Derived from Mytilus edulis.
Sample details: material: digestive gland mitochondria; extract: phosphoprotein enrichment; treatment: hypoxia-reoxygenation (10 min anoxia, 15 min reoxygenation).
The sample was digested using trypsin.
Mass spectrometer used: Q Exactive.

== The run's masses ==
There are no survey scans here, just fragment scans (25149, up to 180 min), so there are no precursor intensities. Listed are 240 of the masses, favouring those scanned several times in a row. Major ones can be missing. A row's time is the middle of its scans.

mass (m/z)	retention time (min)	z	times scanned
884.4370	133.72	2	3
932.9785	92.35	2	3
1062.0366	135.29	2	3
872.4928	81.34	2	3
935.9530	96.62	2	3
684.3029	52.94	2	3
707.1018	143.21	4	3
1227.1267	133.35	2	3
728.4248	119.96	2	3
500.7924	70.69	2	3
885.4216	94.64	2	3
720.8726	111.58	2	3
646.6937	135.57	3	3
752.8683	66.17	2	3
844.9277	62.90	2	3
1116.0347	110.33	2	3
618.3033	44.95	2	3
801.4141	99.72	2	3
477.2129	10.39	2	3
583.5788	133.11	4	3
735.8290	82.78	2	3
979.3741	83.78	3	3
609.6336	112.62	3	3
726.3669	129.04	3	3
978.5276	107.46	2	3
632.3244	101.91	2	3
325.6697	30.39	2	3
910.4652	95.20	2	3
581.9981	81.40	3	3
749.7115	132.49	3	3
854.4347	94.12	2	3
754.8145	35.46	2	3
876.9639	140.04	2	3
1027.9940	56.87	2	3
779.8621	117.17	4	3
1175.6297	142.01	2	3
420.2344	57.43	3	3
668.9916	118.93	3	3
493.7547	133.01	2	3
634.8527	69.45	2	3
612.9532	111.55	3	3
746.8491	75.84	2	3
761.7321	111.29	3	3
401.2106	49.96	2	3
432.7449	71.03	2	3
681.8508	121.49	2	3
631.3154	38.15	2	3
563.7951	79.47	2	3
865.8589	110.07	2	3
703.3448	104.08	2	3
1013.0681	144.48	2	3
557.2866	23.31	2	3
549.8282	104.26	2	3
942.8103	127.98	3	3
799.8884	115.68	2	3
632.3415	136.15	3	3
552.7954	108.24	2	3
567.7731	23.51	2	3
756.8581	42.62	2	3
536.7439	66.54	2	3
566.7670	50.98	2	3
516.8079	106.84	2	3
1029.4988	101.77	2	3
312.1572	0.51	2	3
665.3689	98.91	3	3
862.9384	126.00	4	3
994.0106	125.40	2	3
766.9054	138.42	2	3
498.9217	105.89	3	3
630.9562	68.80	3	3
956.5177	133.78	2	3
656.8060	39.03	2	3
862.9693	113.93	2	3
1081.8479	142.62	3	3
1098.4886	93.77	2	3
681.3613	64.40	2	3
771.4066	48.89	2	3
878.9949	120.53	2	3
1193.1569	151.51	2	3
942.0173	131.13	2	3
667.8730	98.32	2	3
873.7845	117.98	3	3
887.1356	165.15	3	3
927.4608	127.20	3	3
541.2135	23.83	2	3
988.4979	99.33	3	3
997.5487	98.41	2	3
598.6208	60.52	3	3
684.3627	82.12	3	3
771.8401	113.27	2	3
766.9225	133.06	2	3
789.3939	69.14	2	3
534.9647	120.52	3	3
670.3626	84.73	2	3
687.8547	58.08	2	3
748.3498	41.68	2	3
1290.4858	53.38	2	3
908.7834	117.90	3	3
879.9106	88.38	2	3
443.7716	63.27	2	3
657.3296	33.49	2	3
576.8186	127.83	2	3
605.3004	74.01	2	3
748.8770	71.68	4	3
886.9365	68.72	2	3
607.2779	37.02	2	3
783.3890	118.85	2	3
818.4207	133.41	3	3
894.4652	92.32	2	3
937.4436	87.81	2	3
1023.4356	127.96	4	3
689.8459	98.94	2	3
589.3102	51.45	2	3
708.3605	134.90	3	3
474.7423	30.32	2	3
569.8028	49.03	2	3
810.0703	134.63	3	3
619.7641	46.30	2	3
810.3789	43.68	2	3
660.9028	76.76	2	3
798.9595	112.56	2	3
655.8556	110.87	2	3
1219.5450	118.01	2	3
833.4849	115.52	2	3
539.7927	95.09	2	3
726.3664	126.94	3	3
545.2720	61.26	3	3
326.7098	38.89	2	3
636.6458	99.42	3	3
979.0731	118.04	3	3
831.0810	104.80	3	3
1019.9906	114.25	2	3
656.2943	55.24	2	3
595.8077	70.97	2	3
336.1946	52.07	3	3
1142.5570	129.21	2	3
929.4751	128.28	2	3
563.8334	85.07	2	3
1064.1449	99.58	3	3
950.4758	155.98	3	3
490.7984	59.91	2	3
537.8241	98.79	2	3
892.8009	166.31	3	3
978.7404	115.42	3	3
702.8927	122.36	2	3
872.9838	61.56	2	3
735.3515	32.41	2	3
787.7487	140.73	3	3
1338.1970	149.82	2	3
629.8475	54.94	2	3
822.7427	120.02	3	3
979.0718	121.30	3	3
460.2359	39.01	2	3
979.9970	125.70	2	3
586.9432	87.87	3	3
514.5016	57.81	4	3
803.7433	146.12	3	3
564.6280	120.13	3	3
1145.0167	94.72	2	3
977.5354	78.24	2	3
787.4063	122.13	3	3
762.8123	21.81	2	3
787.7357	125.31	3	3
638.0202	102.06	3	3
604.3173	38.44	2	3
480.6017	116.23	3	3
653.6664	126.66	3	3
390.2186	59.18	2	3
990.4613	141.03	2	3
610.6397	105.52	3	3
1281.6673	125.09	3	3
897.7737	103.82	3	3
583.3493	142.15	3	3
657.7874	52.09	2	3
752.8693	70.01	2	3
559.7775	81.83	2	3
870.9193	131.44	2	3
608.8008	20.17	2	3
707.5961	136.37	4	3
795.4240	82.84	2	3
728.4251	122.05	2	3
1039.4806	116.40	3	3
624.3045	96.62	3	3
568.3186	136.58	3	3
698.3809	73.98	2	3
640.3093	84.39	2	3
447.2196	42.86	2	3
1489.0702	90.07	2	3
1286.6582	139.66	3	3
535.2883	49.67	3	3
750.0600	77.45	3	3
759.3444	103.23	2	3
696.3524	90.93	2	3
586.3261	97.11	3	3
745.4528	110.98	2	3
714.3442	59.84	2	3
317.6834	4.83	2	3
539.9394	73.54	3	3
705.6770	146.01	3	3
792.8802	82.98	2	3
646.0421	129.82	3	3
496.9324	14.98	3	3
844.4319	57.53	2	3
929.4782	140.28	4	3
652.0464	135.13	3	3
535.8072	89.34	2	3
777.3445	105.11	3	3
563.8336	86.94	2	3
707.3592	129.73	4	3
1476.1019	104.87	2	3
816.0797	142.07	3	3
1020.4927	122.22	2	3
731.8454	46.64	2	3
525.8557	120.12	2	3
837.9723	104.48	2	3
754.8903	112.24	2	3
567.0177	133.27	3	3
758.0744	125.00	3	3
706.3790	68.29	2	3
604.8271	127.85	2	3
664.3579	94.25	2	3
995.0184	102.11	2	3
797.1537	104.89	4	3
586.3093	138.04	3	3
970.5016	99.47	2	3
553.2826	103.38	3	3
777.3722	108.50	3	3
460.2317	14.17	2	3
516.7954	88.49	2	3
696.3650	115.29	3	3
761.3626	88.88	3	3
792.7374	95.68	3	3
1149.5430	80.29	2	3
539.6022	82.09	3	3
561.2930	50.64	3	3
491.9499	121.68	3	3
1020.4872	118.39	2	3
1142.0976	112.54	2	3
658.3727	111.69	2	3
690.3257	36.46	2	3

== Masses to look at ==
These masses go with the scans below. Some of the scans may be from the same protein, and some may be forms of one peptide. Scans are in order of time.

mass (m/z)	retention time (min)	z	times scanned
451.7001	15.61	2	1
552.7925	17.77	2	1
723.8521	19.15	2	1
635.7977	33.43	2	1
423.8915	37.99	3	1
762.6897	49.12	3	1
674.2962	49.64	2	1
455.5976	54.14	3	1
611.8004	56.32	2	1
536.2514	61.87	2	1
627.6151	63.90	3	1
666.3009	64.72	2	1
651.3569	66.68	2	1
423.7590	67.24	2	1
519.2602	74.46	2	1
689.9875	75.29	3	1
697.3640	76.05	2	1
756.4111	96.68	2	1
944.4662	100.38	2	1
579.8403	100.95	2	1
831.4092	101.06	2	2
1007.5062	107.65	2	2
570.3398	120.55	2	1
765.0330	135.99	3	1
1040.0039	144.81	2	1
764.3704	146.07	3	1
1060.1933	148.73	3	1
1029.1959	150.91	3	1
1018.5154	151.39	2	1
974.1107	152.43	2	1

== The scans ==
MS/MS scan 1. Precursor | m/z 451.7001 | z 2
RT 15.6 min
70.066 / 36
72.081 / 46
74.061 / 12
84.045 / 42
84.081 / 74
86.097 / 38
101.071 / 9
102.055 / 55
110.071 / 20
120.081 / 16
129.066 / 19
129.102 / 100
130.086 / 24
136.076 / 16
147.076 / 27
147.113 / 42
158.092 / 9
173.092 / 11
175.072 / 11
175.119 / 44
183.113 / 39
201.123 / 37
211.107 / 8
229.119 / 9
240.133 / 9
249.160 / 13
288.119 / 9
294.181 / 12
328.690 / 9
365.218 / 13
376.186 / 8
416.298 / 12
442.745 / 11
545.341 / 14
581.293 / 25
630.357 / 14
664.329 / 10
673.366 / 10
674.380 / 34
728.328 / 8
Assigned peaks: 129.102 -> y1-H2O; 84.081 -> K-NH3 immonium; 102.055 -> E immonium; 84.045 -> E-H2O immonium; 147.113 -> y1; 147.076 -> a2; 581.293 -> y5; 130.086 -> y1-NH3; 120.081 -> F immonium; 365.218 -> y3; 294.181 -> y2; 175.072 -> b2; 664.329 -> y6-CH4SO; 728.328 -> y6
Possible sequences: {"SSM[+15.9949]SEAFK": "confident, 99%"}
Source protein: ABCA5 (MEDL_57467, A0A8S3UP62)

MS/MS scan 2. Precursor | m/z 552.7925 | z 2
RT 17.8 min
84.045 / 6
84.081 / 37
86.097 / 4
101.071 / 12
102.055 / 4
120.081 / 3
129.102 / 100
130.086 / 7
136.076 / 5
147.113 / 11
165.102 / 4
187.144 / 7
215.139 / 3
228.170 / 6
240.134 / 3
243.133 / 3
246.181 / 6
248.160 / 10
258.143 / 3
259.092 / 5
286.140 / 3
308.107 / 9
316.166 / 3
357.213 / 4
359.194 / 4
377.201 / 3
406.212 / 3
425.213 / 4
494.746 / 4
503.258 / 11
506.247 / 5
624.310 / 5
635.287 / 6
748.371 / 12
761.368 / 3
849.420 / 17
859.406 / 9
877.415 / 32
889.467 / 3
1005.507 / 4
Assigned peaks: 129.102 -> y1-H2O; 84.081 -> K-NH3 immonium; 877.415 -> y7; 748.371 -> y6; 147.113 -> y1; 503.258 -> y8^2+; 859.406 -> y7-H2O; 130.086 -> y1-NH3; 228.170 -> b2; 84.045 -> E-H2O immonium; 359.194 -> y3-H2O; 102.055 -> E immonium; 494.746 -> y8-NH3^2+; 1005.507 -> y8; 357.213 -> b3; 406.212 -> b7-H2O^2+; 258.143 -> y2-H2O; 377.201 -> y3
Possible sequences: {"VKENEKTEK": "leaning, 70%"}
Source protein: Fibrinogen C-terminal domain-containing protein (MEDL_10958, A0A8S3QIB6), if the peptide is right

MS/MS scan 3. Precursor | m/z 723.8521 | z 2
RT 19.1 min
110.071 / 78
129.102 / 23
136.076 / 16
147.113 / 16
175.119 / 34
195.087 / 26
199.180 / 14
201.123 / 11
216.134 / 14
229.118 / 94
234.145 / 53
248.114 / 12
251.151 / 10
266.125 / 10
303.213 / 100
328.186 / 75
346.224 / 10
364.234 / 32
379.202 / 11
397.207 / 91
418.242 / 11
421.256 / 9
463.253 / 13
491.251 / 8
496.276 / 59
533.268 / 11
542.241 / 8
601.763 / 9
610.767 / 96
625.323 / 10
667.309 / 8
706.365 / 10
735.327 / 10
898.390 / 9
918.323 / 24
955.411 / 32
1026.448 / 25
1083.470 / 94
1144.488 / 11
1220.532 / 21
Assigned peaks: 303.213 -> y2; 610.767 -> y11^2+; 1083.470 -> y10; 110.071 -> H immonium; 175.119 -> y1; 955.411 -> y8; 364.234 -> b3; 195.087 -> int. HG; 1026.448 -> y9; 1220.532 -> y11; 136.076 -> Y immonium; 199.180 -> a2; 418.242 -> y3; 533.268 -> y4; 1144.488 -> b11; 735.327 -> y6; 266.125 -> int. HGA; 251.151 -> int. IH; 346.224 -> b3-H2O; 421.256 -> b4; 601.763 -> y11-H2O^2+; 898.390 -> y7; 542.241 -> y10^2+; 667.309 -> y12^2+
Possible sequences: {"IIHGAGYSDDDKR": "confident, 99%"}
Source protein: Guanine nucleotide-binding protein subunit alpha (MEDL_28336, A0A8S3S5V7)

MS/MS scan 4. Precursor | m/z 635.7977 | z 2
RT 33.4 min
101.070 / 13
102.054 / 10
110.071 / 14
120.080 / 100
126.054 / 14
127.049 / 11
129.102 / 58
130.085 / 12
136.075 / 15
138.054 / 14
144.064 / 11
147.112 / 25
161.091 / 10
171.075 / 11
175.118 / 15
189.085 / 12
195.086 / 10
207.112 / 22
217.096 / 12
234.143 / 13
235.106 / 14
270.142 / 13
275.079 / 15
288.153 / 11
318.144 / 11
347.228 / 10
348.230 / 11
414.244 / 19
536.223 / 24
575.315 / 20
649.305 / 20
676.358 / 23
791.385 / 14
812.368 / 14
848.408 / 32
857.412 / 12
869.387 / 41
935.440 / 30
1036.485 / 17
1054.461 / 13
Assigned peaks: 120.080 -> F immonium; 129.102 -> y1-H2O; 848.408 -> y9; 935.440 -> y10; 147.112 -> y1; 676.358 -> y7; 207.112 -> a2; 575.315 -> y6; 1036.485 -> y11; 791.385 -> y8; 235.106 -> b2; 130.085 -> y1-NH3; 217.096 -> b2-H2O; 189.085 -> int. ST; 318.144 -> b3-H2O; 171.075 -> int. ST-H2O; 161.091 -> int. ST-CO
Possible sequences: {"FSTSGDTGSGNIK": "confident, 99%"}
Source protein: DNA sliding clamp PCNA (MEDL_21763, A0A8S3RR91)
Apparently also in the isolation window: C[+57.0215]GGQGYLSC[+57.0215]NR [z=2] - 175.118 -> y1; 275.079 -> b3; 536.223 -> y4; 649.305 -> y5; 812.368 -> y6; 869.387 -> y7; 1054.461 -> y9

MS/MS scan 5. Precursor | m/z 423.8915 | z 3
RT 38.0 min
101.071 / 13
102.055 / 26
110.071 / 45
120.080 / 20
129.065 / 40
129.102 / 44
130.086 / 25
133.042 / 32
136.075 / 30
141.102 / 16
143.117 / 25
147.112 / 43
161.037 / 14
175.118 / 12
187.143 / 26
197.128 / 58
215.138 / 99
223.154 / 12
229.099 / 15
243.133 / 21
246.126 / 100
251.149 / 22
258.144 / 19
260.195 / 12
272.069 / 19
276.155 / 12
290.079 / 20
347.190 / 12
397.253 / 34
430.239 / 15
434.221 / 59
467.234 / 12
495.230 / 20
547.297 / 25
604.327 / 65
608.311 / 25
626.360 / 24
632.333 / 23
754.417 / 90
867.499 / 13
Assigned peaks: 215.138 -> a2; 754.417 -> y7; 110.071 -> H immonium; 129.102 -> y1-H2O; 147.112 -> y1; 397.253 -> y3; 133.042 -> C(cam) immonium; 102.055 -> E immonium; 130.086 -> y1-NH3; 626.360 -> y5; 243.133 -> b2; 867.499 -> y8; 101.071 -> Q immonium; 260.195 -> y2
Possible sequences: {"LEC[+57.0215]IGATQHLK": "confident, 99%"}
Source protein: ABCA5 (MEDL_57467, A0A8S3UP62)

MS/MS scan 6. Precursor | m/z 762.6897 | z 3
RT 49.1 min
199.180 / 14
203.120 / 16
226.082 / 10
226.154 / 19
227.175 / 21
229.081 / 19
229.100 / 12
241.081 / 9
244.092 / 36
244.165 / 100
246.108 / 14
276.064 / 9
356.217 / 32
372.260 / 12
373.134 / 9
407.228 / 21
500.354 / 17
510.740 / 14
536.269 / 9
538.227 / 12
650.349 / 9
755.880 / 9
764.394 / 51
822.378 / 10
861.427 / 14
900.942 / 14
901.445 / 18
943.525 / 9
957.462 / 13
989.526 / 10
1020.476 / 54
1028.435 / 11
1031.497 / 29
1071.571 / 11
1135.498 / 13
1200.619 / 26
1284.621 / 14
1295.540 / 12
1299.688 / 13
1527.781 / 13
Assigned peaks: 244.165 -> y2; 764.394 -> y13^2+; 244.092 -> int. DQ; 1200.619 -> y10; 226.154 -> y2-H2O; 229.081 -> b2; 901.445 -> y16^2+ isotope; 500.354 -> y4; 900.942 -> y16^2+; 1527.781 -> y13; 1299.688 -> y11; 372.260 -> y3; 229.100 -> int. PM; 1071.571 -> y9; 943.525 -> y8; 650.349 -> y11^2+; 373.134 -> int. DQE; 755.880 -> y13-NH3^2+
Possible sequences: {"[+42.0106]-ADQEGSEPMVEQDNVDKKPK": "confident, 99%"}
Source protein: Amino acid transporter (MEDL_66542, A0A8S3VD63)

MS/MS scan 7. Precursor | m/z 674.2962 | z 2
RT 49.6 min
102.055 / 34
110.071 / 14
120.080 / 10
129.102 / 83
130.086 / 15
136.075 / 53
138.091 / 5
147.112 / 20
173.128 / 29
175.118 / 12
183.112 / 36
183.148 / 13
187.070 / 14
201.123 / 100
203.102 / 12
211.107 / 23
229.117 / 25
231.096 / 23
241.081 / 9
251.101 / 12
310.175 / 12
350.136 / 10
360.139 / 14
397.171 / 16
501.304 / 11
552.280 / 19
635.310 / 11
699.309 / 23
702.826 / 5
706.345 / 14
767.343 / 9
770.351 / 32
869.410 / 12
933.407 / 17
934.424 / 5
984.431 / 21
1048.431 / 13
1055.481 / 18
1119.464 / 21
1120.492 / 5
Assigned peaks: 201.123 -> a2; 129.102 -> y1-H2O; 136.075 -> Y immonium; 102.055 -> a1; 770.351 -> y6; 229.117 -> b2; 699.309 -> y5; 211.107 -> b2-H2O; 1119.464 -> y9; 984.431 -> y8-CH4SO; 147.112 -> y1; 552.280 -> y4; 1055.481 -> y9-CH4SO; 933.407 -> y7; 397.171 -> b4-H2O; 130.086 -> y1-NH3; 187.070 -> int. AD; 706.345 -> y6-CH4SO; 1048.431 -> y8; 310.175 -> y2; 869.410 -> y7-CH4SO; 635.310 -> y5-CH4SO
Possible sequences: {"EVADYAM[+15.9949]NQYK": "confident, 99%"}
Source protein: alanine--glyoxylate transaminase (MEDL_37906, A0A8S3T2C7)

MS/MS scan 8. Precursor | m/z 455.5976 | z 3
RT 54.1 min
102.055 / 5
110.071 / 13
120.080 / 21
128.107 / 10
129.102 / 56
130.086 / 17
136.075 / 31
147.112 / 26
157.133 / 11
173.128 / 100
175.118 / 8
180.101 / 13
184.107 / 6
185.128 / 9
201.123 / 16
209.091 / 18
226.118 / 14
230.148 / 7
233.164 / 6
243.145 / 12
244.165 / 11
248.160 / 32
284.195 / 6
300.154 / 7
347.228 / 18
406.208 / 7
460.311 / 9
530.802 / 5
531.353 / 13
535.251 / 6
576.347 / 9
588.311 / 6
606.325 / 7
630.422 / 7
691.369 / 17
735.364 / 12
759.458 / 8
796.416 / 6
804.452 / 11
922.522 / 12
Assigned peaks: 173.128 -> a2; 129.102 -> y1-H2O; 248.160 -> y2; 136.075 -> Y immonium; 147.112 -> y1; 347.228 -> y3; 130.086 -> y1-NH3; 201.123 -> b2; 531.353 -> y5; 735.364 -> b6; 243.145 -> int. NK; 922.522 -> y8; 157.133 -> int. AI-CO; 460.311 -> y4; 185.128 -> int. AI; 759.458 -> y7; 230.148 -> y2-H2O; 630.422 -> y6; 406.208 -> int. NKY; 300.154 -> int. EVA; 606.325 -> b5; 535.251 -> int. NKYE; 588.311 -> b5-H2O; 284.195 -> int. VAI; 102.055 -> E immonium
Possible sequences: {"SINKYEVAIVTK": "confident, 99%"}
Source protein: Proteasome subunit beta (MEDL_16952, A0A8S3RB77)

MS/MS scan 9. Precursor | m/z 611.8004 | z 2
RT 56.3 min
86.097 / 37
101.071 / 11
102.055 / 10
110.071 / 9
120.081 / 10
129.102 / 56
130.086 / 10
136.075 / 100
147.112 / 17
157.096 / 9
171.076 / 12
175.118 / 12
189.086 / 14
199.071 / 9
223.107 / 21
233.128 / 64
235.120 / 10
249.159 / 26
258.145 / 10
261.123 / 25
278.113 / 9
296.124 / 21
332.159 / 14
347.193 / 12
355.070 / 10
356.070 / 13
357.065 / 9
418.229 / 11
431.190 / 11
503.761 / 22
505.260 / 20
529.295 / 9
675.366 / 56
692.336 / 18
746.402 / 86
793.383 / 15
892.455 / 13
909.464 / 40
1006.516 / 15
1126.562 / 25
Assigned peaks: 136.075 -> Y immonium; 746.402 -> y8; 233.128 -> int. PY-CO; 129.102 -> y1-H2O; 675.366 -> y7; 909.464 -> y9; 86.097 -> L/I immonium; 261.123 -> int. PY; 503.761 -> y10^2+; 296.124 -> b3-H2O; 505.260 -> y5; 147.112 -> y1; 1006.516 -> y10; 189.086 -> a2; 332.159 -> int. PYA; 347.193 -> y3; 418.229 -> y4; 102.055 -> a1; 130.086 -> y1-NH3; 258.145 -> y2-H2O; 199.071 -> b2-H2O
Possible sequences: {"ESPYAGLSAAEK": "confident, 99%"}
Source protein: TIM21-like protein, mitochondrial (MEDL_50818, A0A8S3TXW2)

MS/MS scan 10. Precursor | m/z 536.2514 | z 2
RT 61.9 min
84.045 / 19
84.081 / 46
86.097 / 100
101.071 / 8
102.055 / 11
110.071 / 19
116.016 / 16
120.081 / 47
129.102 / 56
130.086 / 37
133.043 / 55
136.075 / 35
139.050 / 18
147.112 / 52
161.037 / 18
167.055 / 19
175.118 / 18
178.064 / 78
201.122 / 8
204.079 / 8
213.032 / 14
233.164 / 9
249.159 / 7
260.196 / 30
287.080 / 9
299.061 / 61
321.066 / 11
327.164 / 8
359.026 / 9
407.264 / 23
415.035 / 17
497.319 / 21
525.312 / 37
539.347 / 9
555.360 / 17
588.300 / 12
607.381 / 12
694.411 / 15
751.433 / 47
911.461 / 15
Assigned peaks: 86.097 -> L/I immonium; 129.102 -> y1-H2O; 133.043 -> a1; 147.112 -> y1; 751.433 -> y7; 120.081 -> F immonium; 84.081 -> K-NH3 immonium; 130.086 -> y1-NH3; 260.196 -> y2; 407.264 -> y3; 694.411 -> y6; 911.461 -> y8; 607.381 -> y5; 321.066 -> b2; 201.122 -> int. SL
Possible sequences: {"C[+57.0215]C[+57.0215]GSSLFLK": "confident, 99%"}
Source protein: ABCA5 (MEDL_57467, A0A8S3UP62)

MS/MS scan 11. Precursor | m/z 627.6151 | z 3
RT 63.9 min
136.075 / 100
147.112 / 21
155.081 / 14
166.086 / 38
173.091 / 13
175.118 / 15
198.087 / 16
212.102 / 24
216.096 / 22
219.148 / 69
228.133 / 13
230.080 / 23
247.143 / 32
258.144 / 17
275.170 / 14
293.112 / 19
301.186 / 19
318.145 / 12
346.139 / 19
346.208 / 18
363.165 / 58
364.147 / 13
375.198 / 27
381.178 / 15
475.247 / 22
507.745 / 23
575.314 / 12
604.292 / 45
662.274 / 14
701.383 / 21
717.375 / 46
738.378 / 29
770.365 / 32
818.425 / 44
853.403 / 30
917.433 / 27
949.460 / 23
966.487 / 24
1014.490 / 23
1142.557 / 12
Assigned peaks: 136.075 -> Y immonium; 717.375 -> y6; 604.292 -> y5; 818.425 -> y7; 949.460 -> y8; 475.247 -> y4; 147.112 -> y1; 346.139 -> b3-H2O; 346.208 -> y3; 258.144 -> y2-NH3; 275.170 -> y2; 173.091 -> a2; 364.147 -> b3; 1142.557 -> y10-H2O
Possible sequences: {"EAYENNPNMTLEEAQK": "confident, 99%"}
Source protein: Proteasome subunit beta (MEDL_16952, A0A8S3RB77)
Apparently also in the isolation window: AIHSPHTGIIDYAEVTR [z=3] - 175.118 -> y1; 575.314 -> y5; 738.378 -> y6; 853.403 -> y7; 966.487 -> y8

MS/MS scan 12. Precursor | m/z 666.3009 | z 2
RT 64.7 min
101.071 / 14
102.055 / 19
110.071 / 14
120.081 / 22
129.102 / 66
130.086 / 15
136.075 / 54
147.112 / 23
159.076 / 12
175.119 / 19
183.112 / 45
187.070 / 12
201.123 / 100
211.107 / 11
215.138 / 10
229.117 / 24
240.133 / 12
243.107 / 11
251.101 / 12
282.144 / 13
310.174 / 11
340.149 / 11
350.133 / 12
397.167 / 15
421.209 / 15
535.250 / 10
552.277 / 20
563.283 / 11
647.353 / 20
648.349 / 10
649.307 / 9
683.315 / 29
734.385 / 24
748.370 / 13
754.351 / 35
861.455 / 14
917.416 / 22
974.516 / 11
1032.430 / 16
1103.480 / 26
Compared with scan 7, this peptide measures about 15.99 Da lighter. Recurring here: scan 7's b2, y1, y2 and y4. Moved by the same mass: that scan's y5 to 683.315, y6 to 754.351, y7 to 917.416, y8 to 1032.430, y9 to 1103.480.
Assigned peaks: 201.123 -> a2; 129.102 -> y1-H2O; 136.075 -> Y immonium; 754.351 -> y6; 683.315 -> y5; 1103.480 -> y9; 229.117 -> b2; 147.112 -> y1; 917.416 -> y7; 552.277 -> y4; 102.055 -> a1; 1032.430 -> y8; 397.167 -> b4-H2O; 130.086 -> y1-NH3; 421.209 -> y3-NH3; 101.071 -> Q immonium; 282.144 -> b3-H2O; 187.070 -> int. AD; 159.076 -> int. AD-CO; 350.133 -> int. ADY; 211.107 -> b2-H2O; 243.107 -> int. NQ; 310.174 -> y2; 535.250 -> y4-NH3
Possible sequences: {"EVADYAMNQYK": "confident, 99%"}
Source protein: alanine--glyoxylate transaminase (MEDL_37906, A0A8S3T2C7)

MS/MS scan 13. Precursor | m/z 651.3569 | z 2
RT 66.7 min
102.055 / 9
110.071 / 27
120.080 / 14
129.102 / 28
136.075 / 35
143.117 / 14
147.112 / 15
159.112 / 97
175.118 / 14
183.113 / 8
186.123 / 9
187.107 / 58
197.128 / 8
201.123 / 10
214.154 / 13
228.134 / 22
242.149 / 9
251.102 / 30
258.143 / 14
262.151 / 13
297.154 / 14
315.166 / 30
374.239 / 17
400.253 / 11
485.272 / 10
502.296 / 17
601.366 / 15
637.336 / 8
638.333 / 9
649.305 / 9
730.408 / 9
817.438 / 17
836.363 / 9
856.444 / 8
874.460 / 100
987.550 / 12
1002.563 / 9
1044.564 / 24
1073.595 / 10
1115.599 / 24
Assigned peaks: 874.460 -> y8; 159.112 -> a2; 187.107 -> b2; 315.166 -> b4; 129.102 -> y1-H2O; 1115.599 -> y11; 1044.564 -> y10; 228.134 -> int. VQ; 817.438 -> y7; 502.296 -> y4; 374.239 -> y3; 147.112 -> y1; 601.366 -> y5; 258.143 -> b3; 297.154 -> b4-H2O; 987.550 -> y9; 485.272 -> b6; 730.408 -> y6; 102.055 -> E immonium; 242.149 -> int. AGI; 856.444 -> y8-H2O
Possible sequences: {"SVAGIGSEVQNLK": "confident, 99%"}
Source protein: EF-hand domain-containing protein (MEDL_8617, A0A8S3QA27)

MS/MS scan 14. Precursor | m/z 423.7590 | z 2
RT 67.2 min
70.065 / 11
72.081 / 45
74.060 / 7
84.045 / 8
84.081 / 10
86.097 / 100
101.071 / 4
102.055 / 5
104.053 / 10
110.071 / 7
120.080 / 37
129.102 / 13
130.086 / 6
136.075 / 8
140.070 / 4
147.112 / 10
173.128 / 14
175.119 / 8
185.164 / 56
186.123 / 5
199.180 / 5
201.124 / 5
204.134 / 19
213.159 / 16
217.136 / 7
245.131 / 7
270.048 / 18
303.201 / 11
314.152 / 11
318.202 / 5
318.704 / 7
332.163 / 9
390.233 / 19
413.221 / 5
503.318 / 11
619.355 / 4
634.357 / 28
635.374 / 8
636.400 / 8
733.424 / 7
Assigned peaks: 86.097 -> L/I immonium; 185.164 -> a2; 72.081 -> V immonium; 634.357 -> y6; 390.233 -> y4; 204.134 -> y2; 213.159 -> b2; 173.128 -> int. LS-CO; 129.102 -> y1-H2O; 314.152 -> int. MLS-H2O; 303.201 -> y3; 503.318 -> y5; 147.112 -> y1; 84.081 -> K-NH3 immonium; 104.053 -> M immonium; 332.163 -> int. MLS; 245.131 -> int. ML; 217.136 -> int. ML-CO; 733.424 -> y7; 130.086 -> y1-NH3; 186.123 -> y2-H2O; 201.124 -> int. LS
Possible sequences: {"LVMLSVGK": "confident, 99%"}
Source protein: SLC25A2_15 (MEDL_43792, A0A8S3TBP2)

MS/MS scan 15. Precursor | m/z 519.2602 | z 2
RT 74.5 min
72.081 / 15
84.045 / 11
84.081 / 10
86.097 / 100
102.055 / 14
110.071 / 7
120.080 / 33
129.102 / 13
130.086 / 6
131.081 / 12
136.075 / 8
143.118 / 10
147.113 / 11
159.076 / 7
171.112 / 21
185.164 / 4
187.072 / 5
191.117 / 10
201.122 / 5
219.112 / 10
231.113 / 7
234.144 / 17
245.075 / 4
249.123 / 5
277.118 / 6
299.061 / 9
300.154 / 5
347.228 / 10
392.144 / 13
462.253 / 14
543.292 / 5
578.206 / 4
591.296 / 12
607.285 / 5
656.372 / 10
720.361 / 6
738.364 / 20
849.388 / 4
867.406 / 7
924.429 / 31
Assigned peaks: 86.097 -> L/I immonium; 120.080 -> F immonium; 924.429 -> y8; 171.112 -> b2; 738.364 -> y6; 234.144 -> y2; 102.055 -> E immonium; 462.253 -> y4; 129.102 -> y1-H2O; 392.144 -> int. FED; 591.296 -> y5; 147.113 -> y1; 84.045 -> E-H2O immonium; 84.081 -> K-NH3 immonium; 143.118 -> a2; 347.228 -> y3; 159.076 -> int. GE-CO; 867.406 -> y7; 277.118 -> int. EF; 720.361 -> y6-H2O; 130.086 -> y1-NH3; 187.072 -> int. GE; 300.154 -> b3; 249.123 -> int. EF-CO; 201.122 -> int. LS; 245.075 -> int. ED
Possible sequences: {"LGEFEDLSK": "confident, 99%"}
Source protein: TBCB (MEDL_68727, A0A8S3VQ39)

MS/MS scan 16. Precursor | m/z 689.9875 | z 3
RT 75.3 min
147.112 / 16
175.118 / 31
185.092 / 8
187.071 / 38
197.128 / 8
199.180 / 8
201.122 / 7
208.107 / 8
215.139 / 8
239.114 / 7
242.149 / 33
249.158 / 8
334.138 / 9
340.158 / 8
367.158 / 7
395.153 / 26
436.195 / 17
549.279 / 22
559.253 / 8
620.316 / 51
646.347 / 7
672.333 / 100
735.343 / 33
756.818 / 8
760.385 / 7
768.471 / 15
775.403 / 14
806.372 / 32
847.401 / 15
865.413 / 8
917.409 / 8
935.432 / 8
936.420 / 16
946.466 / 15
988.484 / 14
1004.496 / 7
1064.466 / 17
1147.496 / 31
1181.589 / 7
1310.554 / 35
Assigned peaks: 620.316 -> y5; 242.149 -> b3; 735.343 -> y6; 806.372 -> y7; 175.118 -> y1; 1147.496 -> y10-CH4SO; 549.279 -> y4; 1064.466 -> y9; 436.195 -> y3; 917.409 -> y8-H2O; 340.158 -> int. TTH
Possible sequences: {"GAILTTHYM[+15.9949]EEADALC[+57.0215]TR": "confident, 99%"}
Source protein: ABCA5 (MEDL_57467, A0A8S3UP62)

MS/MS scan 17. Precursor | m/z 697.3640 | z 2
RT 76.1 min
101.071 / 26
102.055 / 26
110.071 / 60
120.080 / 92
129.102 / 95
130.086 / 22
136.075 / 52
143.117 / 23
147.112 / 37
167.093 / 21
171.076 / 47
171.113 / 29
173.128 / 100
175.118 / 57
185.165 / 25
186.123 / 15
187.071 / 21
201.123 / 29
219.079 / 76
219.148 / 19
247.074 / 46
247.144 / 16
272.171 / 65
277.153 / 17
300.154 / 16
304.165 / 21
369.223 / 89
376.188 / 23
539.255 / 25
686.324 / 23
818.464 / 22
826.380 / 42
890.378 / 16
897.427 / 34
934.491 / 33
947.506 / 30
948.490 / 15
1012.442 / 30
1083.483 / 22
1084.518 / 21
Against scan 15, the neutral mass is about 356.21 Da heavier. The peaks in common include that scan's b2, b3 and y1. Moved by the same mass: scan 15's y4 to 818.464 (y7 here), y5 to 947.506 (y8 here).
Assigned peaks: 129.102 -> y1-H2O; 120.080 -> F immonium; 147.112 -> y1; 947.506 -> y8; 171.113 -> b2; 102.055 -> E immonium; 143.117 -> a2; 130.086 -> y1-NH3; 818.464 -> y7; 300.154 -> b3
Possible sequences: {"LGEFEDLSKVEK": "fairly confident, 90%"}
Source protein: TBCB (MEDL_68727, A0A8S3VQ39)

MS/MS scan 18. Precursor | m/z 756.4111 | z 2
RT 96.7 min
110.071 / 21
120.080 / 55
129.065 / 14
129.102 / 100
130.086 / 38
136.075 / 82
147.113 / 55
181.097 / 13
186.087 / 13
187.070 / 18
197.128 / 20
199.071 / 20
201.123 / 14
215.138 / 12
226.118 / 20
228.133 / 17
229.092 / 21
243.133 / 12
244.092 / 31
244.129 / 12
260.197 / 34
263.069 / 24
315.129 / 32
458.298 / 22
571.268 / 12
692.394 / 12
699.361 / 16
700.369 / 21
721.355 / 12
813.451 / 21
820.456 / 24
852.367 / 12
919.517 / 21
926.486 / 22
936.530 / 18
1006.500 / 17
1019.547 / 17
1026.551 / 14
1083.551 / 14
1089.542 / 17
Assigned peaks: 129.102 -> y1-H2O; 136.075 -> Y immonium; 147.113 -> y1; 130.086 -> y1-NH3; 260.197 -> y2; 926.486 -> b8; 700.369 -> y5; 813.451 -> y6; 226.118 -> b2-H2O; 1089.542 -> b9; 699.361 -> b6; 1026.551 -> y8; 244.129 -> b2
Possible sequences: {"KDIENVINYYIK": "confident, 99%"}
Source protein: ABCA5 (MEDL_57467, A0A8S3UP62)

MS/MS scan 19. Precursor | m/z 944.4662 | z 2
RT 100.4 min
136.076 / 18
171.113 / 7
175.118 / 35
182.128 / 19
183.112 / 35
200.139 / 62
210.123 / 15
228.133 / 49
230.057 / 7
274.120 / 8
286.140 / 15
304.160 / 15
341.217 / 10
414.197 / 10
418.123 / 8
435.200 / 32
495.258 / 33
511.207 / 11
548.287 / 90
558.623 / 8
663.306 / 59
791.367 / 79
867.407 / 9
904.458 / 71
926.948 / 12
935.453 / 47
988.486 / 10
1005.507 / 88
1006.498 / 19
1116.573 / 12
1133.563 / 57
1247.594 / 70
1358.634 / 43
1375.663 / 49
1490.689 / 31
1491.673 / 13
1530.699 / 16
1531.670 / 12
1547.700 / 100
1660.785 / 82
Assigned peaks: 1547.700 -> y13; 548.287 -> y4; 1005.507 -> y8; 1660.785 -> y14; 791.367 -> y6; 904.458 -> y7; 1247.594 -> y10; 200.139 -> a2; 663.306 -> y5; 1133.563 -> y9; 228.133 -> b2; 1375.663 -> y11; 935.453 -> precursor-H2O^2+; 1358.634 -> y11-NH3; 175.118 -> y1; 495.258 -> b5-H2O; 435.200 -> y3; 1490.689 -> y12; 1530.699 -> y13-NH3; 210.123 -> b2-H2O; 286.140 -> int. IGD; 304.160 -> y2; 988.486 -> y8-NH3; 341.217 -> b3; 414.197 -> int. IGDQ; 171.113 -> int. IG
Possible sequences: {"QVIGDQNQTIQDLMER": "leaning, 75%"}

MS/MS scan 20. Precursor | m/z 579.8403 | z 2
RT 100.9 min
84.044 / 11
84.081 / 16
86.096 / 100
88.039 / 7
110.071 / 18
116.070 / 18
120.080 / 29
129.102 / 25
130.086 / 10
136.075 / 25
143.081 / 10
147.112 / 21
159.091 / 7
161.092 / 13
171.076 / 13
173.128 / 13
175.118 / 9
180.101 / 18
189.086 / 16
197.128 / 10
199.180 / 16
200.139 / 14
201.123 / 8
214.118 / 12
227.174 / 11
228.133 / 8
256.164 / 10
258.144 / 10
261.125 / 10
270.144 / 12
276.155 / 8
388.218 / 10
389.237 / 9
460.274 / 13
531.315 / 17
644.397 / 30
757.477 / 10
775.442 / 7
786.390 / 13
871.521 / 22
Assigned peaks: 86.096 -> L/I immonium; 644.397 -> y6; 129.102 -> y1-H2O; 871.521 -> y8; 147.112 -> y1; 531.315 -> y5; 199.180 -> int. IL-CO; 189.086 -> b2; 84.081 -> K-NH3 immonium; 200.139 -> int. NI-CO; 161.092 -> a2; 171.076 -> b2-H2O; 460.274 -> y4; 173.128 -> int. TV-CO; 214.118 -> int. VN; 270.144 -> b3-H2O; 227.174 -> int. IL; 84.044 -> E-H2O immonium; 258.144 -> y2-H2O; 256.164 -> int. LAA; 757.477 -> y7; 143.081 -> int. AA; 130.086 -> y1-NH3; 389.237 -> y3; 228.133 -> int. NI; 276.155 -> y2; 201.123 -> int. TV
Possible sequences: {"STVNILAALEK": "confident, 99%"}
Source protein: ABCA5 (MEDL_57467, A0A8S3UP62)

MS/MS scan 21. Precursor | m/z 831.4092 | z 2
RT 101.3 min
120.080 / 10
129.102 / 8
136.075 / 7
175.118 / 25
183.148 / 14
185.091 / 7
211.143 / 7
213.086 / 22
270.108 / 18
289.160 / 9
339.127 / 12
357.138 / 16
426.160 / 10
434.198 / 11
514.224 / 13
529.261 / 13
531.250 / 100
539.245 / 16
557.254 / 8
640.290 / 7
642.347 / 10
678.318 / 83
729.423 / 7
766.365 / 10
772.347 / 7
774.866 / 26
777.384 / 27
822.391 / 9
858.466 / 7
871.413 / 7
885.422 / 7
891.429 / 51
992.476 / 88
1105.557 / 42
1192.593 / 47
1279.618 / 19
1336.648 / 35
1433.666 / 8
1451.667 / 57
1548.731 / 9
Assigned peaks: 531.250 -> y5; 992.476 -> y9; 678.318 -> y6; 1451.667 -> y14; 891.429 -> y8; 1192.593 -> y11; 1105.557 -> y10; 1336.648 -> y13; 777.384 -> y7; 774.866 -> y15^2+; 175.118 -> y1; 213.086 -> int. PD; 1279.618 -> y12; 270.108 -> int. PDG; 357.138 -> int. PDGS; 539.245 -> b6-H2O; 183.148 -> a2; 514.224 -> y5-NH3; 529.261 -> a6; 434.198 -> y4; 120.080 -> F immonium; 1548.731 -> y15; 557.254 -> b6; 1433.666 -> y14-H2O; 885.422 -> b9; 211.143 -> b2; 185.091 -> int. PS
Possible sequences: {"LPDGSSLTNVFPSGDR": "confident, 99%"}
Source protein: UBX domain-containing protein 4 (MEDL_57082, A0A8S3UFM2)

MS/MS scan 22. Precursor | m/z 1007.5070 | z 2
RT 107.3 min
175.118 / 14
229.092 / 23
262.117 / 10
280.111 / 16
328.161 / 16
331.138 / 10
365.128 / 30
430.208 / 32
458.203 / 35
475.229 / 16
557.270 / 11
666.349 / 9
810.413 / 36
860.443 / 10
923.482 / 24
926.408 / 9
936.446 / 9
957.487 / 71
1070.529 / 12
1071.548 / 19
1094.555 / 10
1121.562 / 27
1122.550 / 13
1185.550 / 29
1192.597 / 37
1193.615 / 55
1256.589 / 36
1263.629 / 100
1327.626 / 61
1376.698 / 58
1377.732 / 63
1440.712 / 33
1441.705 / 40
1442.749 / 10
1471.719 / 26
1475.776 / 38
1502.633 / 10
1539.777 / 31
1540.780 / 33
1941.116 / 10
Assigned peaks: 1263.629 -> y13-CH4SO; 1327.626 -> y13; 1441.705 -> y14 isotope; 1475.776 -> y15-CH4SO; 1192.597 -> y12-CH4SO; 1256.589 -> y12; 810.413 -> y8; 458.203 -> b5-NH3; 1540.780 -> y15 isotope; 1440.712 -> y14; 1539.777 -> y15; 1185.550 -> y11; 1121.562 -> y11-CH4SO; 923.482 -> y9; 229.092 -> int. NGG; 475.229 -> b5; 328.161 -> int. NGGV; 175.118 -> y1; 1070.529 -> y10; 557.270 -> b6-NH3; 262.117 -> b2; 666.349 -> y6
Possible sequences: {"FNGGVVIAADM[+15.9949]LGSYGLSAR": "confident, 99%"}
Source protein: Proteasome subunit beta (MEDL_16952, A0A8S3RB77)

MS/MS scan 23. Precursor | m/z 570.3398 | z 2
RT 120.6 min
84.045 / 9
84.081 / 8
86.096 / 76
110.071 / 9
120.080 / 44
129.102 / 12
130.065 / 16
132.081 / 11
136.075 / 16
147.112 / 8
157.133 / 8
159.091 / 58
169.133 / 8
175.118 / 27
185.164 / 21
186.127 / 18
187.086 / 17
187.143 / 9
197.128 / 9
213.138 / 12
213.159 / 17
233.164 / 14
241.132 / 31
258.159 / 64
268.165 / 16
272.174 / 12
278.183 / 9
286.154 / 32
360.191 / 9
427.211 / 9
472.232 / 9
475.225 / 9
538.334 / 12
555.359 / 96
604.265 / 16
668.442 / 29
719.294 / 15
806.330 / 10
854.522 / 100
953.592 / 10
Assigned peaks: 854.522 -> y7; 555.359 -> y5; 86.096 -> L/I immonium; 258.159 -> a2; 159.091 -> W immonium; 286.154 -> b2; 668.442 -> y6; 175.118 -> y1; 268.165 -> int. PVA; 538.334 -> y5-NH3; 953.592 -> y8; 278.183 -> y5^2+; 197.128 -> int. PV; 472.232 -> b3; 169.133 -> int. PV-CO
Possible sequences: {"WVWIPVAIR": "confident, 99%"}
Source protein: SLC29A1_2_3 (MEDL_45621, A0A8S3THK0)

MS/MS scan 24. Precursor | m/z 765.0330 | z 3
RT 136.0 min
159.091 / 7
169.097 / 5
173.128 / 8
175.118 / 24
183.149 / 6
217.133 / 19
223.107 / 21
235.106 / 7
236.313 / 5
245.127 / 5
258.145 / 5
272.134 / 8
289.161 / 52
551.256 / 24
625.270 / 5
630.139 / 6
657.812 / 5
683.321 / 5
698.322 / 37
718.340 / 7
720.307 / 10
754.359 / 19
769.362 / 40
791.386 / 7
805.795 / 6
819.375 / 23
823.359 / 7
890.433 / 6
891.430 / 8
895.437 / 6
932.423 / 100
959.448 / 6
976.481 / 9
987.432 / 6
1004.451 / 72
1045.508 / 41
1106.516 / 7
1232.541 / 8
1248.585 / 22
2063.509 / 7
Assigned peaks: 932.423 -> y7; 1004.451 -> b9; 289.161 -> y2; 1045.508 -> y8; 769.362 -> y6; 698.322 -> y5; 551.256 -> y4; 175.118 -> y1; 819.375 -> b7; 1248.585 -> b11; 223.107 -> a2; 217.133 -> int. PF-CO; 720.307 -> b6; 272.134 -> y2-NH3; 791.386 -> a7; 235.106 -> int. YA; 987.432 -> b9-NH3; 245.127 -> int. PF
Possible sequences: {"SYAFNHVANPFIYAFFDNR": "confident, 99%"}
Source protein: G-protein coupled receptors family 1 profile domain-containing protein (MEDL_6891, A0A8S3Q8H2)

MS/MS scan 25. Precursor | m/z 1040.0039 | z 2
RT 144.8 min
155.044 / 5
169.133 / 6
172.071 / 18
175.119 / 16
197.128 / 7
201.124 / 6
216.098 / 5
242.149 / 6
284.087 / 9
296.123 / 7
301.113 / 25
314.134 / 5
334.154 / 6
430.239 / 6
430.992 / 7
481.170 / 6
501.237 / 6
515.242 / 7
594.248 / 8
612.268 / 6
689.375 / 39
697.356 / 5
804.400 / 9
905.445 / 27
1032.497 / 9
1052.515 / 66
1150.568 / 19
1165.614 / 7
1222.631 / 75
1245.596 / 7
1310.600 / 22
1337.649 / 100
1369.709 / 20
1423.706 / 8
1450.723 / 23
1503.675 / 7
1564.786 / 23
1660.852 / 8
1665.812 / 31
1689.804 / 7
Assigned peaks: 1337.649 -> y12; 1222.631 -> y11; 1052.515 -> y9; 689.375 -> y6; 1665.812 -> y15; 905.445 -> y8; 301.113 -> b3; 1564.786 -> y14; 1450.723 -> y13; 172.071 -> b2; 175.119 -> y1; 284.087 -> b3-NH3; 804.400 -> y7; 1503.675 -> b14-H2O; 1165.614 -> y10; 515.242 -> b5; 612.268 -> b6-NH3; 155.044 -> b2-NH3; 216.098 -> int. TN
Possible sequences: {"GNELTNIDGIFTDMNGLVR": "fairly confident, 90%"}
Source protein: Uncharacterized protein (MEDL_62856, A0A8S3V091)

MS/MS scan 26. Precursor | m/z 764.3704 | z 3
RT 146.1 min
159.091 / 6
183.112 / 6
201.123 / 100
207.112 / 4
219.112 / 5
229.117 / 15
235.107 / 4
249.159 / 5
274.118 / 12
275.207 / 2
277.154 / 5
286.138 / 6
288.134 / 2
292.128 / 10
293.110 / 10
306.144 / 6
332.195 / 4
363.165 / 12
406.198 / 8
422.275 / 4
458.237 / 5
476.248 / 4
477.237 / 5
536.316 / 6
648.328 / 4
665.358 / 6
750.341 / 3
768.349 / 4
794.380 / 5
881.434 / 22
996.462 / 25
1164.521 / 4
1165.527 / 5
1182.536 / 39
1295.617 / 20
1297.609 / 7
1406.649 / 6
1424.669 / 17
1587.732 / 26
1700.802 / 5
Assigned peaks: 201.123 -> a2; 1182.536 -> y9; 1587.732 -> y12; 996.462 -> b9; 881.434 -> y7; 1295.617 -> b11; 1424.669 -> y11; 229.117 -> b2; 274.118 -> int. GSF-H2O; 363.165 -> int. GSFA; 293.110 -> int. YE; 292.128 -> int. GSF; 406.198 -> int. LYE; 536.316 -> y4; 665.358 -> y5; 159.091 -> W immonium; 286.138 -> b3; 306.144 -> int. SFA; 1406.649 -> y11-H2O; 249.159 -> int. LY-CO; 219.112 -> int. FA; 1700.802 -> y13; 277.154 -> int. LY; 1165.527 -> y9-H2O isotope; 332.195 -> int. FAL; 235.107 -> int. SF; 422.275 -> y3; 207.112 -> int. SF-CO; 1164.521 -> y9-H2O; 275.207 -> y2; 288.134 -> int. SFA-H2O
Possible sequences: {"DIGSFALYEIWDSEENFKK": "confident, 99%"}
Source protein: EF-hand domain-containing protein (MEDL_61897, A0A8S3UX55)

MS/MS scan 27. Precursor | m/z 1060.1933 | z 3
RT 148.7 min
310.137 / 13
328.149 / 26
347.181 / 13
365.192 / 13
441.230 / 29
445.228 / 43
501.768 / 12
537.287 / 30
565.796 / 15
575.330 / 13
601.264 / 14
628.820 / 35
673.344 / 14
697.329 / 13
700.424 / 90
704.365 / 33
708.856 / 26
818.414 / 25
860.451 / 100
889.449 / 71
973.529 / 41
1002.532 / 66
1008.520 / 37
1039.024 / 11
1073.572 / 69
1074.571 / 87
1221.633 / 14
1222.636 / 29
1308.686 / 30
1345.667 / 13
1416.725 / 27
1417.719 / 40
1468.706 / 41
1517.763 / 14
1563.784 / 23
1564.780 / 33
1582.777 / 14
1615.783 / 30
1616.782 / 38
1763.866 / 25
Assigned peaks: 860.451 -> y7; 700.424 -> y6; 1074.571 -> y9; 889.449 -> b8; 1073.572 -> b10; 1002.532 -> b9; 445.228 -> b8^2+; 973.529 -> y8; 1468.706 -> y12; 1417.719 -> b15 isotope; 1616.782 -> y13 isotope; 628.820 -> b13-H2O^2+; 1564.780 -> b16 isotope; 704.365 -> b6; 1308.686 -> y11; 537.287 -> b10^2+; 1615.783 -> y13; 441.230 -> int. PTEL; 1416.725 -> b15; 328.149 -> int. PTE; 708.856 -> b15^2+; 818.414 -> b7; 1563.784 -> b16; 565.796 -> b11^2+; 673.344 -> b14^2+; 1221.633 -> y10; 1345.667 -> b14; 575.330 -> b5; 347.181 -> b3-H2O; 310.137 -> int. PTE-H2O; 365.192 -> b3; 501.768 -> b9^2+
Possible sequences: {"HLNPLENALAGSGAAFFC[+57.0215]SFTLC[+57.0215]PTELIK": "confident, 99%"}
Source protein: SLC25A2_15 (MEDL_43792, A0A8S3TBP2)

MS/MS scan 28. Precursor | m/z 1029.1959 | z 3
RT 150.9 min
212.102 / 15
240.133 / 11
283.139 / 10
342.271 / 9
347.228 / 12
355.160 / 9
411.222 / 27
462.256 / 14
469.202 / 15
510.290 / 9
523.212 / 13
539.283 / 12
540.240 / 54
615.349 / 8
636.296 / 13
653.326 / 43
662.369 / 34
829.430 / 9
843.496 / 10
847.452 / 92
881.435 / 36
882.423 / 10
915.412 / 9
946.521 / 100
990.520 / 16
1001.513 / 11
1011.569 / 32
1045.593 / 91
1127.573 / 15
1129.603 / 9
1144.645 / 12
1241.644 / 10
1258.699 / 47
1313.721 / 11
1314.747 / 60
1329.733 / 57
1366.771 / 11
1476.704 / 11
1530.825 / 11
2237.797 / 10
Assigned peaks: 946.521 -> y9; 847.452 -> y8; 1045.593 -> y10; 1329.733 -> y13; 540.240 -> b6; 1258.699 -> y12; 653.326 -> b7; 881.435 -> b9; 662.369 -> y6; 469.202 -> b5; 1127.573 -> b11; 212.102 -> b2; 462.256 -> y4; 523.212 -> b6-NH3; 636.296 -> b7-NH3; 1144.645 -> y11; 539.283 -> int. PAADAI; 347.228 -> y3; 240.133 -> int. PAA; 283.139 -> b3; 355.160 -> int. PAAD
Possible sequences: {"NPAADAIIDFVAGC[+57.0215]NGGIANVVVGQSLDTVK": "confident, 99%"}
Source protein: SLC25A2_15 (MEDL_43792, A0A8S3TBP2)

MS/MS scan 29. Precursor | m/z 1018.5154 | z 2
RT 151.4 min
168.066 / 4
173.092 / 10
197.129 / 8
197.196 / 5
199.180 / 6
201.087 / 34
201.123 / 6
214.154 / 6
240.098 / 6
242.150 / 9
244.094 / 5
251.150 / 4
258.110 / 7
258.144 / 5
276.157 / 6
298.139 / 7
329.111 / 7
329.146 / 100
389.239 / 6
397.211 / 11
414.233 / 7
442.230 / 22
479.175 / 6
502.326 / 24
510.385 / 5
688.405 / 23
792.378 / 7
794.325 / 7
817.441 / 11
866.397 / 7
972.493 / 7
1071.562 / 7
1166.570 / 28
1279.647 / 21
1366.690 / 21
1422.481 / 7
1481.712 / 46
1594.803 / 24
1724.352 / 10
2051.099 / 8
Assigned peaks: 329.146 -> b3; 1481.712 -> y12; 201.087 -> b2; 1166.570 -> y9; 502.326 -> y4; 1594.803 -> y13; 688.405 -> y5; 442.230 -> b4; 1366.690 -> y11; 1279.647 -> y10; 817.441 -> y6; 173.092 -> a2; 242.150 -> int. QL; 258.110 -> int. EQ; 414.233 -> a4; 240.098 -> int. EQ-H2O; 201.123 -> int. SL; 276.157 -> y2; 479.175 -> int. DSFE; 389.239 -> y3; 214.154 -> int. QL-CO; 258.144 -> y2-H2O
Possible sequences: {"AEQLIDSLDSFEWLLEK": "confident, 99%"}
Source protein: Menorin-like domain-containing protein (MEDL_53246, A0A8S3UFD0)

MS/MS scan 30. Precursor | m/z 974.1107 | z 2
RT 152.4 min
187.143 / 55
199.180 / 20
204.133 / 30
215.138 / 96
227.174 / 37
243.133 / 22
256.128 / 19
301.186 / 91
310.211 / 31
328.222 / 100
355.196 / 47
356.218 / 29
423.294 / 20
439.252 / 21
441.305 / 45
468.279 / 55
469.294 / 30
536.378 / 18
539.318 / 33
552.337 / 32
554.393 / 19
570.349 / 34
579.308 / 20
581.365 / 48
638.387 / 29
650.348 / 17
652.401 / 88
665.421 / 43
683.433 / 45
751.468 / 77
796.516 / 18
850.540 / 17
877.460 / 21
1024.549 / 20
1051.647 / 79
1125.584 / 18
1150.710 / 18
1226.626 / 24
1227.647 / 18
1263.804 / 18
Assigned peaks: 328.222 -> b3; 215.138 -> b2; 301.186 -> y3; 1051.647 -> y11; 187.143 -> a2; 468.279 -> int. PSAVL; 581.365 -> int. PSAVLI; 355.196 -> int. VPSA; 683.433 -> b6; 441.305 -> b4; 665.421 -> b6-H2O; 227.174 -> int. LL; 310.211 -> b3-H2O; 204.133 -> y2; 356.218 -> int. ILE; 243.133 -> int. LE; 439.252 -> int. ELVP; 423.294 -> b4-H2O; 199.180 -> int. LL-CO; 554.393 -> b5; 256.128 -> int. PSA; 796.516 -> b7; 536.378 -> b5-H2O; 1263.804 -> y13; 1150.710 -> b11; 850.540 -> y9-NH3
Possible sequences: {"TLLILELVPSAVLIAVPGK isolated at M+1": "fairly confident, 90%"}
Source protein: UBX domain-containing protein 4 (MEDL_57082, A0A8S3UFM2)

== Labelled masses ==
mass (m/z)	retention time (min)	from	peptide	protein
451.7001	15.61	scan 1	SSM[+15.9949]SEAFK	ABCA5 (A0A8S3UP62)
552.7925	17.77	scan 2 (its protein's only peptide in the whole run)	VKENEKTEK (uncertain)	Fibrinogen C-terminal domain-containing protein (A0A8S3QIB6), if the peptide is right (rests on one peptide)
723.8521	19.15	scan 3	IIHGAGYSDDDKR	Guanine nucleotide-binding protein subunit alpha (A0A8S3S5V7)
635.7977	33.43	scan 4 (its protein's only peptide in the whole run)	FSTSGDTGSGNIK	DNA sliding clamp PCNA (A0A8S3RR91) (rests on one peptide)
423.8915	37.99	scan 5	LEC[+57.0215]IGATQHLK	ABCA5 (A0A8S3UP62)
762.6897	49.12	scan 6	[+42.0106]-ADQEGSEPMVEQDNVDKKPK	Amino acid transporter (A0A8S3VD63)
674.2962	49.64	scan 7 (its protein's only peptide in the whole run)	EVADYAM[+15.9949]NQYK	alanine--glyoxylate transaminase (A0A8S3T2C7) (rests on one peptide)
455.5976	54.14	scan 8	SINKYEVAIVTK	Proteasome subunit beta (A0A8S3RB77)
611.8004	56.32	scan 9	ESPYAGLSAAEK	TIM21-like protein, mitochondrial (A0A8S3TXW2)
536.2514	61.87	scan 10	C[+57.0215]C[+57.0215]GSSLFLK	ABCA5 (A0A8S3UP62)
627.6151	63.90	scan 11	EAYENNPNMTLEEAQK	Proteasome subunit beta (A0A8S3RB77)
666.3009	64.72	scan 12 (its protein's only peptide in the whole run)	EVADYAMNQYK	alanine--glyoxylate transaminase (A0A8S3T2C7) (rests on one peptide)
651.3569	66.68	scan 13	SVAGIGSEVQNLK	EF-hand domain-containing protein (A0A8S3QA27)
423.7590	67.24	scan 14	LVMLSVGK	SLC25A2_15 (A0A8S3TBP2)
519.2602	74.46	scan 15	LGEFEDLSK	TBCB (A0A8S3VQ39)
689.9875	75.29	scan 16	GAILTTHYM[+15.9949]EEADALC[+57.0215]TR	ABCA5 (A0A8S3UP62)
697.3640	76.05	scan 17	LGEFEDLSKVEK	TBCB (A0A8S3VQ39)
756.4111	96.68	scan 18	KDIENVINYYIK	ABCA5 (A0A8S3UP62)
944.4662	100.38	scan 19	QVIGDQNQTIQDLMER (uncertain)	-
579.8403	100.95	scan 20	STVNILAALEK	ABCA5 (A0A8S3UP62)
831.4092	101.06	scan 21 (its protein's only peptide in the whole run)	LPDGSSLTNVFPSGDR	UBX domain-containing protein 4 (A0A8S3UFM2) (rests on one peptide)
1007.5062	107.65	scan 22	FNGGVVIAADM[+15.9949]LGSYGLSAR	Proteasome subunit beta (A0A8S3RB77)
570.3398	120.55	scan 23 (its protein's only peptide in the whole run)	WVWIPVAIR	SLC29A1_2_3 (A0A8S3THK0) (rests on one peptide)
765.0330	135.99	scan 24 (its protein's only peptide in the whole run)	SYAFNHVANPFIYAFFDNR	G-protein coupled receptors family 1 profile domain-containing protein (A0A8S3Q8H2) (rests on one peptide)
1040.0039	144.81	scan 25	GNELTNIDGIFTDMNGLVR	Uncharacterized protein (A0A8S3V091)
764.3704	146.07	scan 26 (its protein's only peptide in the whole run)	DIGSFALYEIWDSEENFKK	EF-hand domain-containing protein (A0A8S3UX55) (rests on one peptide)
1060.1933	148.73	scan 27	HLNPLENALAGSGAAFFC[+57.0215]SFTLC[+57.0215]PTELIK	SLC25A2_15 (A0A8S3TBP2)
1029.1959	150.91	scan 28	NPAADAIIDFVAGC[+57.0215]NGGIANVVVGQSLDTVK	SLC25A2_15 (A0A8S3TBP2)
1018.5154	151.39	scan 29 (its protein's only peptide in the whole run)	AEQLIDSLDSFEWLLEK	Menorin-like domain-containing protein (A0A8S3UFD0) (rests on one peptide)
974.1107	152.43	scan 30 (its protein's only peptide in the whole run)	TLLILELVPSAVLIAVPGK isolated at M+1	UBX domain-containing protein 4 (A0A8S3UFM2) (rests on one peptide)

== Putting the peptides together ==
- Scans 1, 5, 10, 16, 18 and 20: 6 peptides of ABCA5 (MEDL_57467, A0A8S3UP62). These scans cover residues 695-703, 835-845, 1367-1374, 1407-1418, 1479-1496 and 1505-1515 of its 1639 residues.
- Scans 8, 11 and 22: 3 peptides of Proteasome subunit beta (MEDL_16952, A0A8S3RB77). These scans cover residues 59-78, 195-210 and 226-237 of its 262 residues.
- Scans 14, 27 and 28: 3 peptides of SLC25A2_15 (MEDL_43792, A0A8S3TBP2). These scans cover residues 33-63, 120-127 and 132-160 of its 337 residues.
- Scans 15 and 17: 2 peptides of TBCB (MEDL_68727, A0A8S3VQ39). These scans cover residues 95-106 of its 250 residues.
- Scans 21 and 30: 2 peptides of UBX domain-containing protein 4 (MEDL_57082, A0A8S3UFM2). These scans cover residues 30-45 and 80-98 of its 207 residues.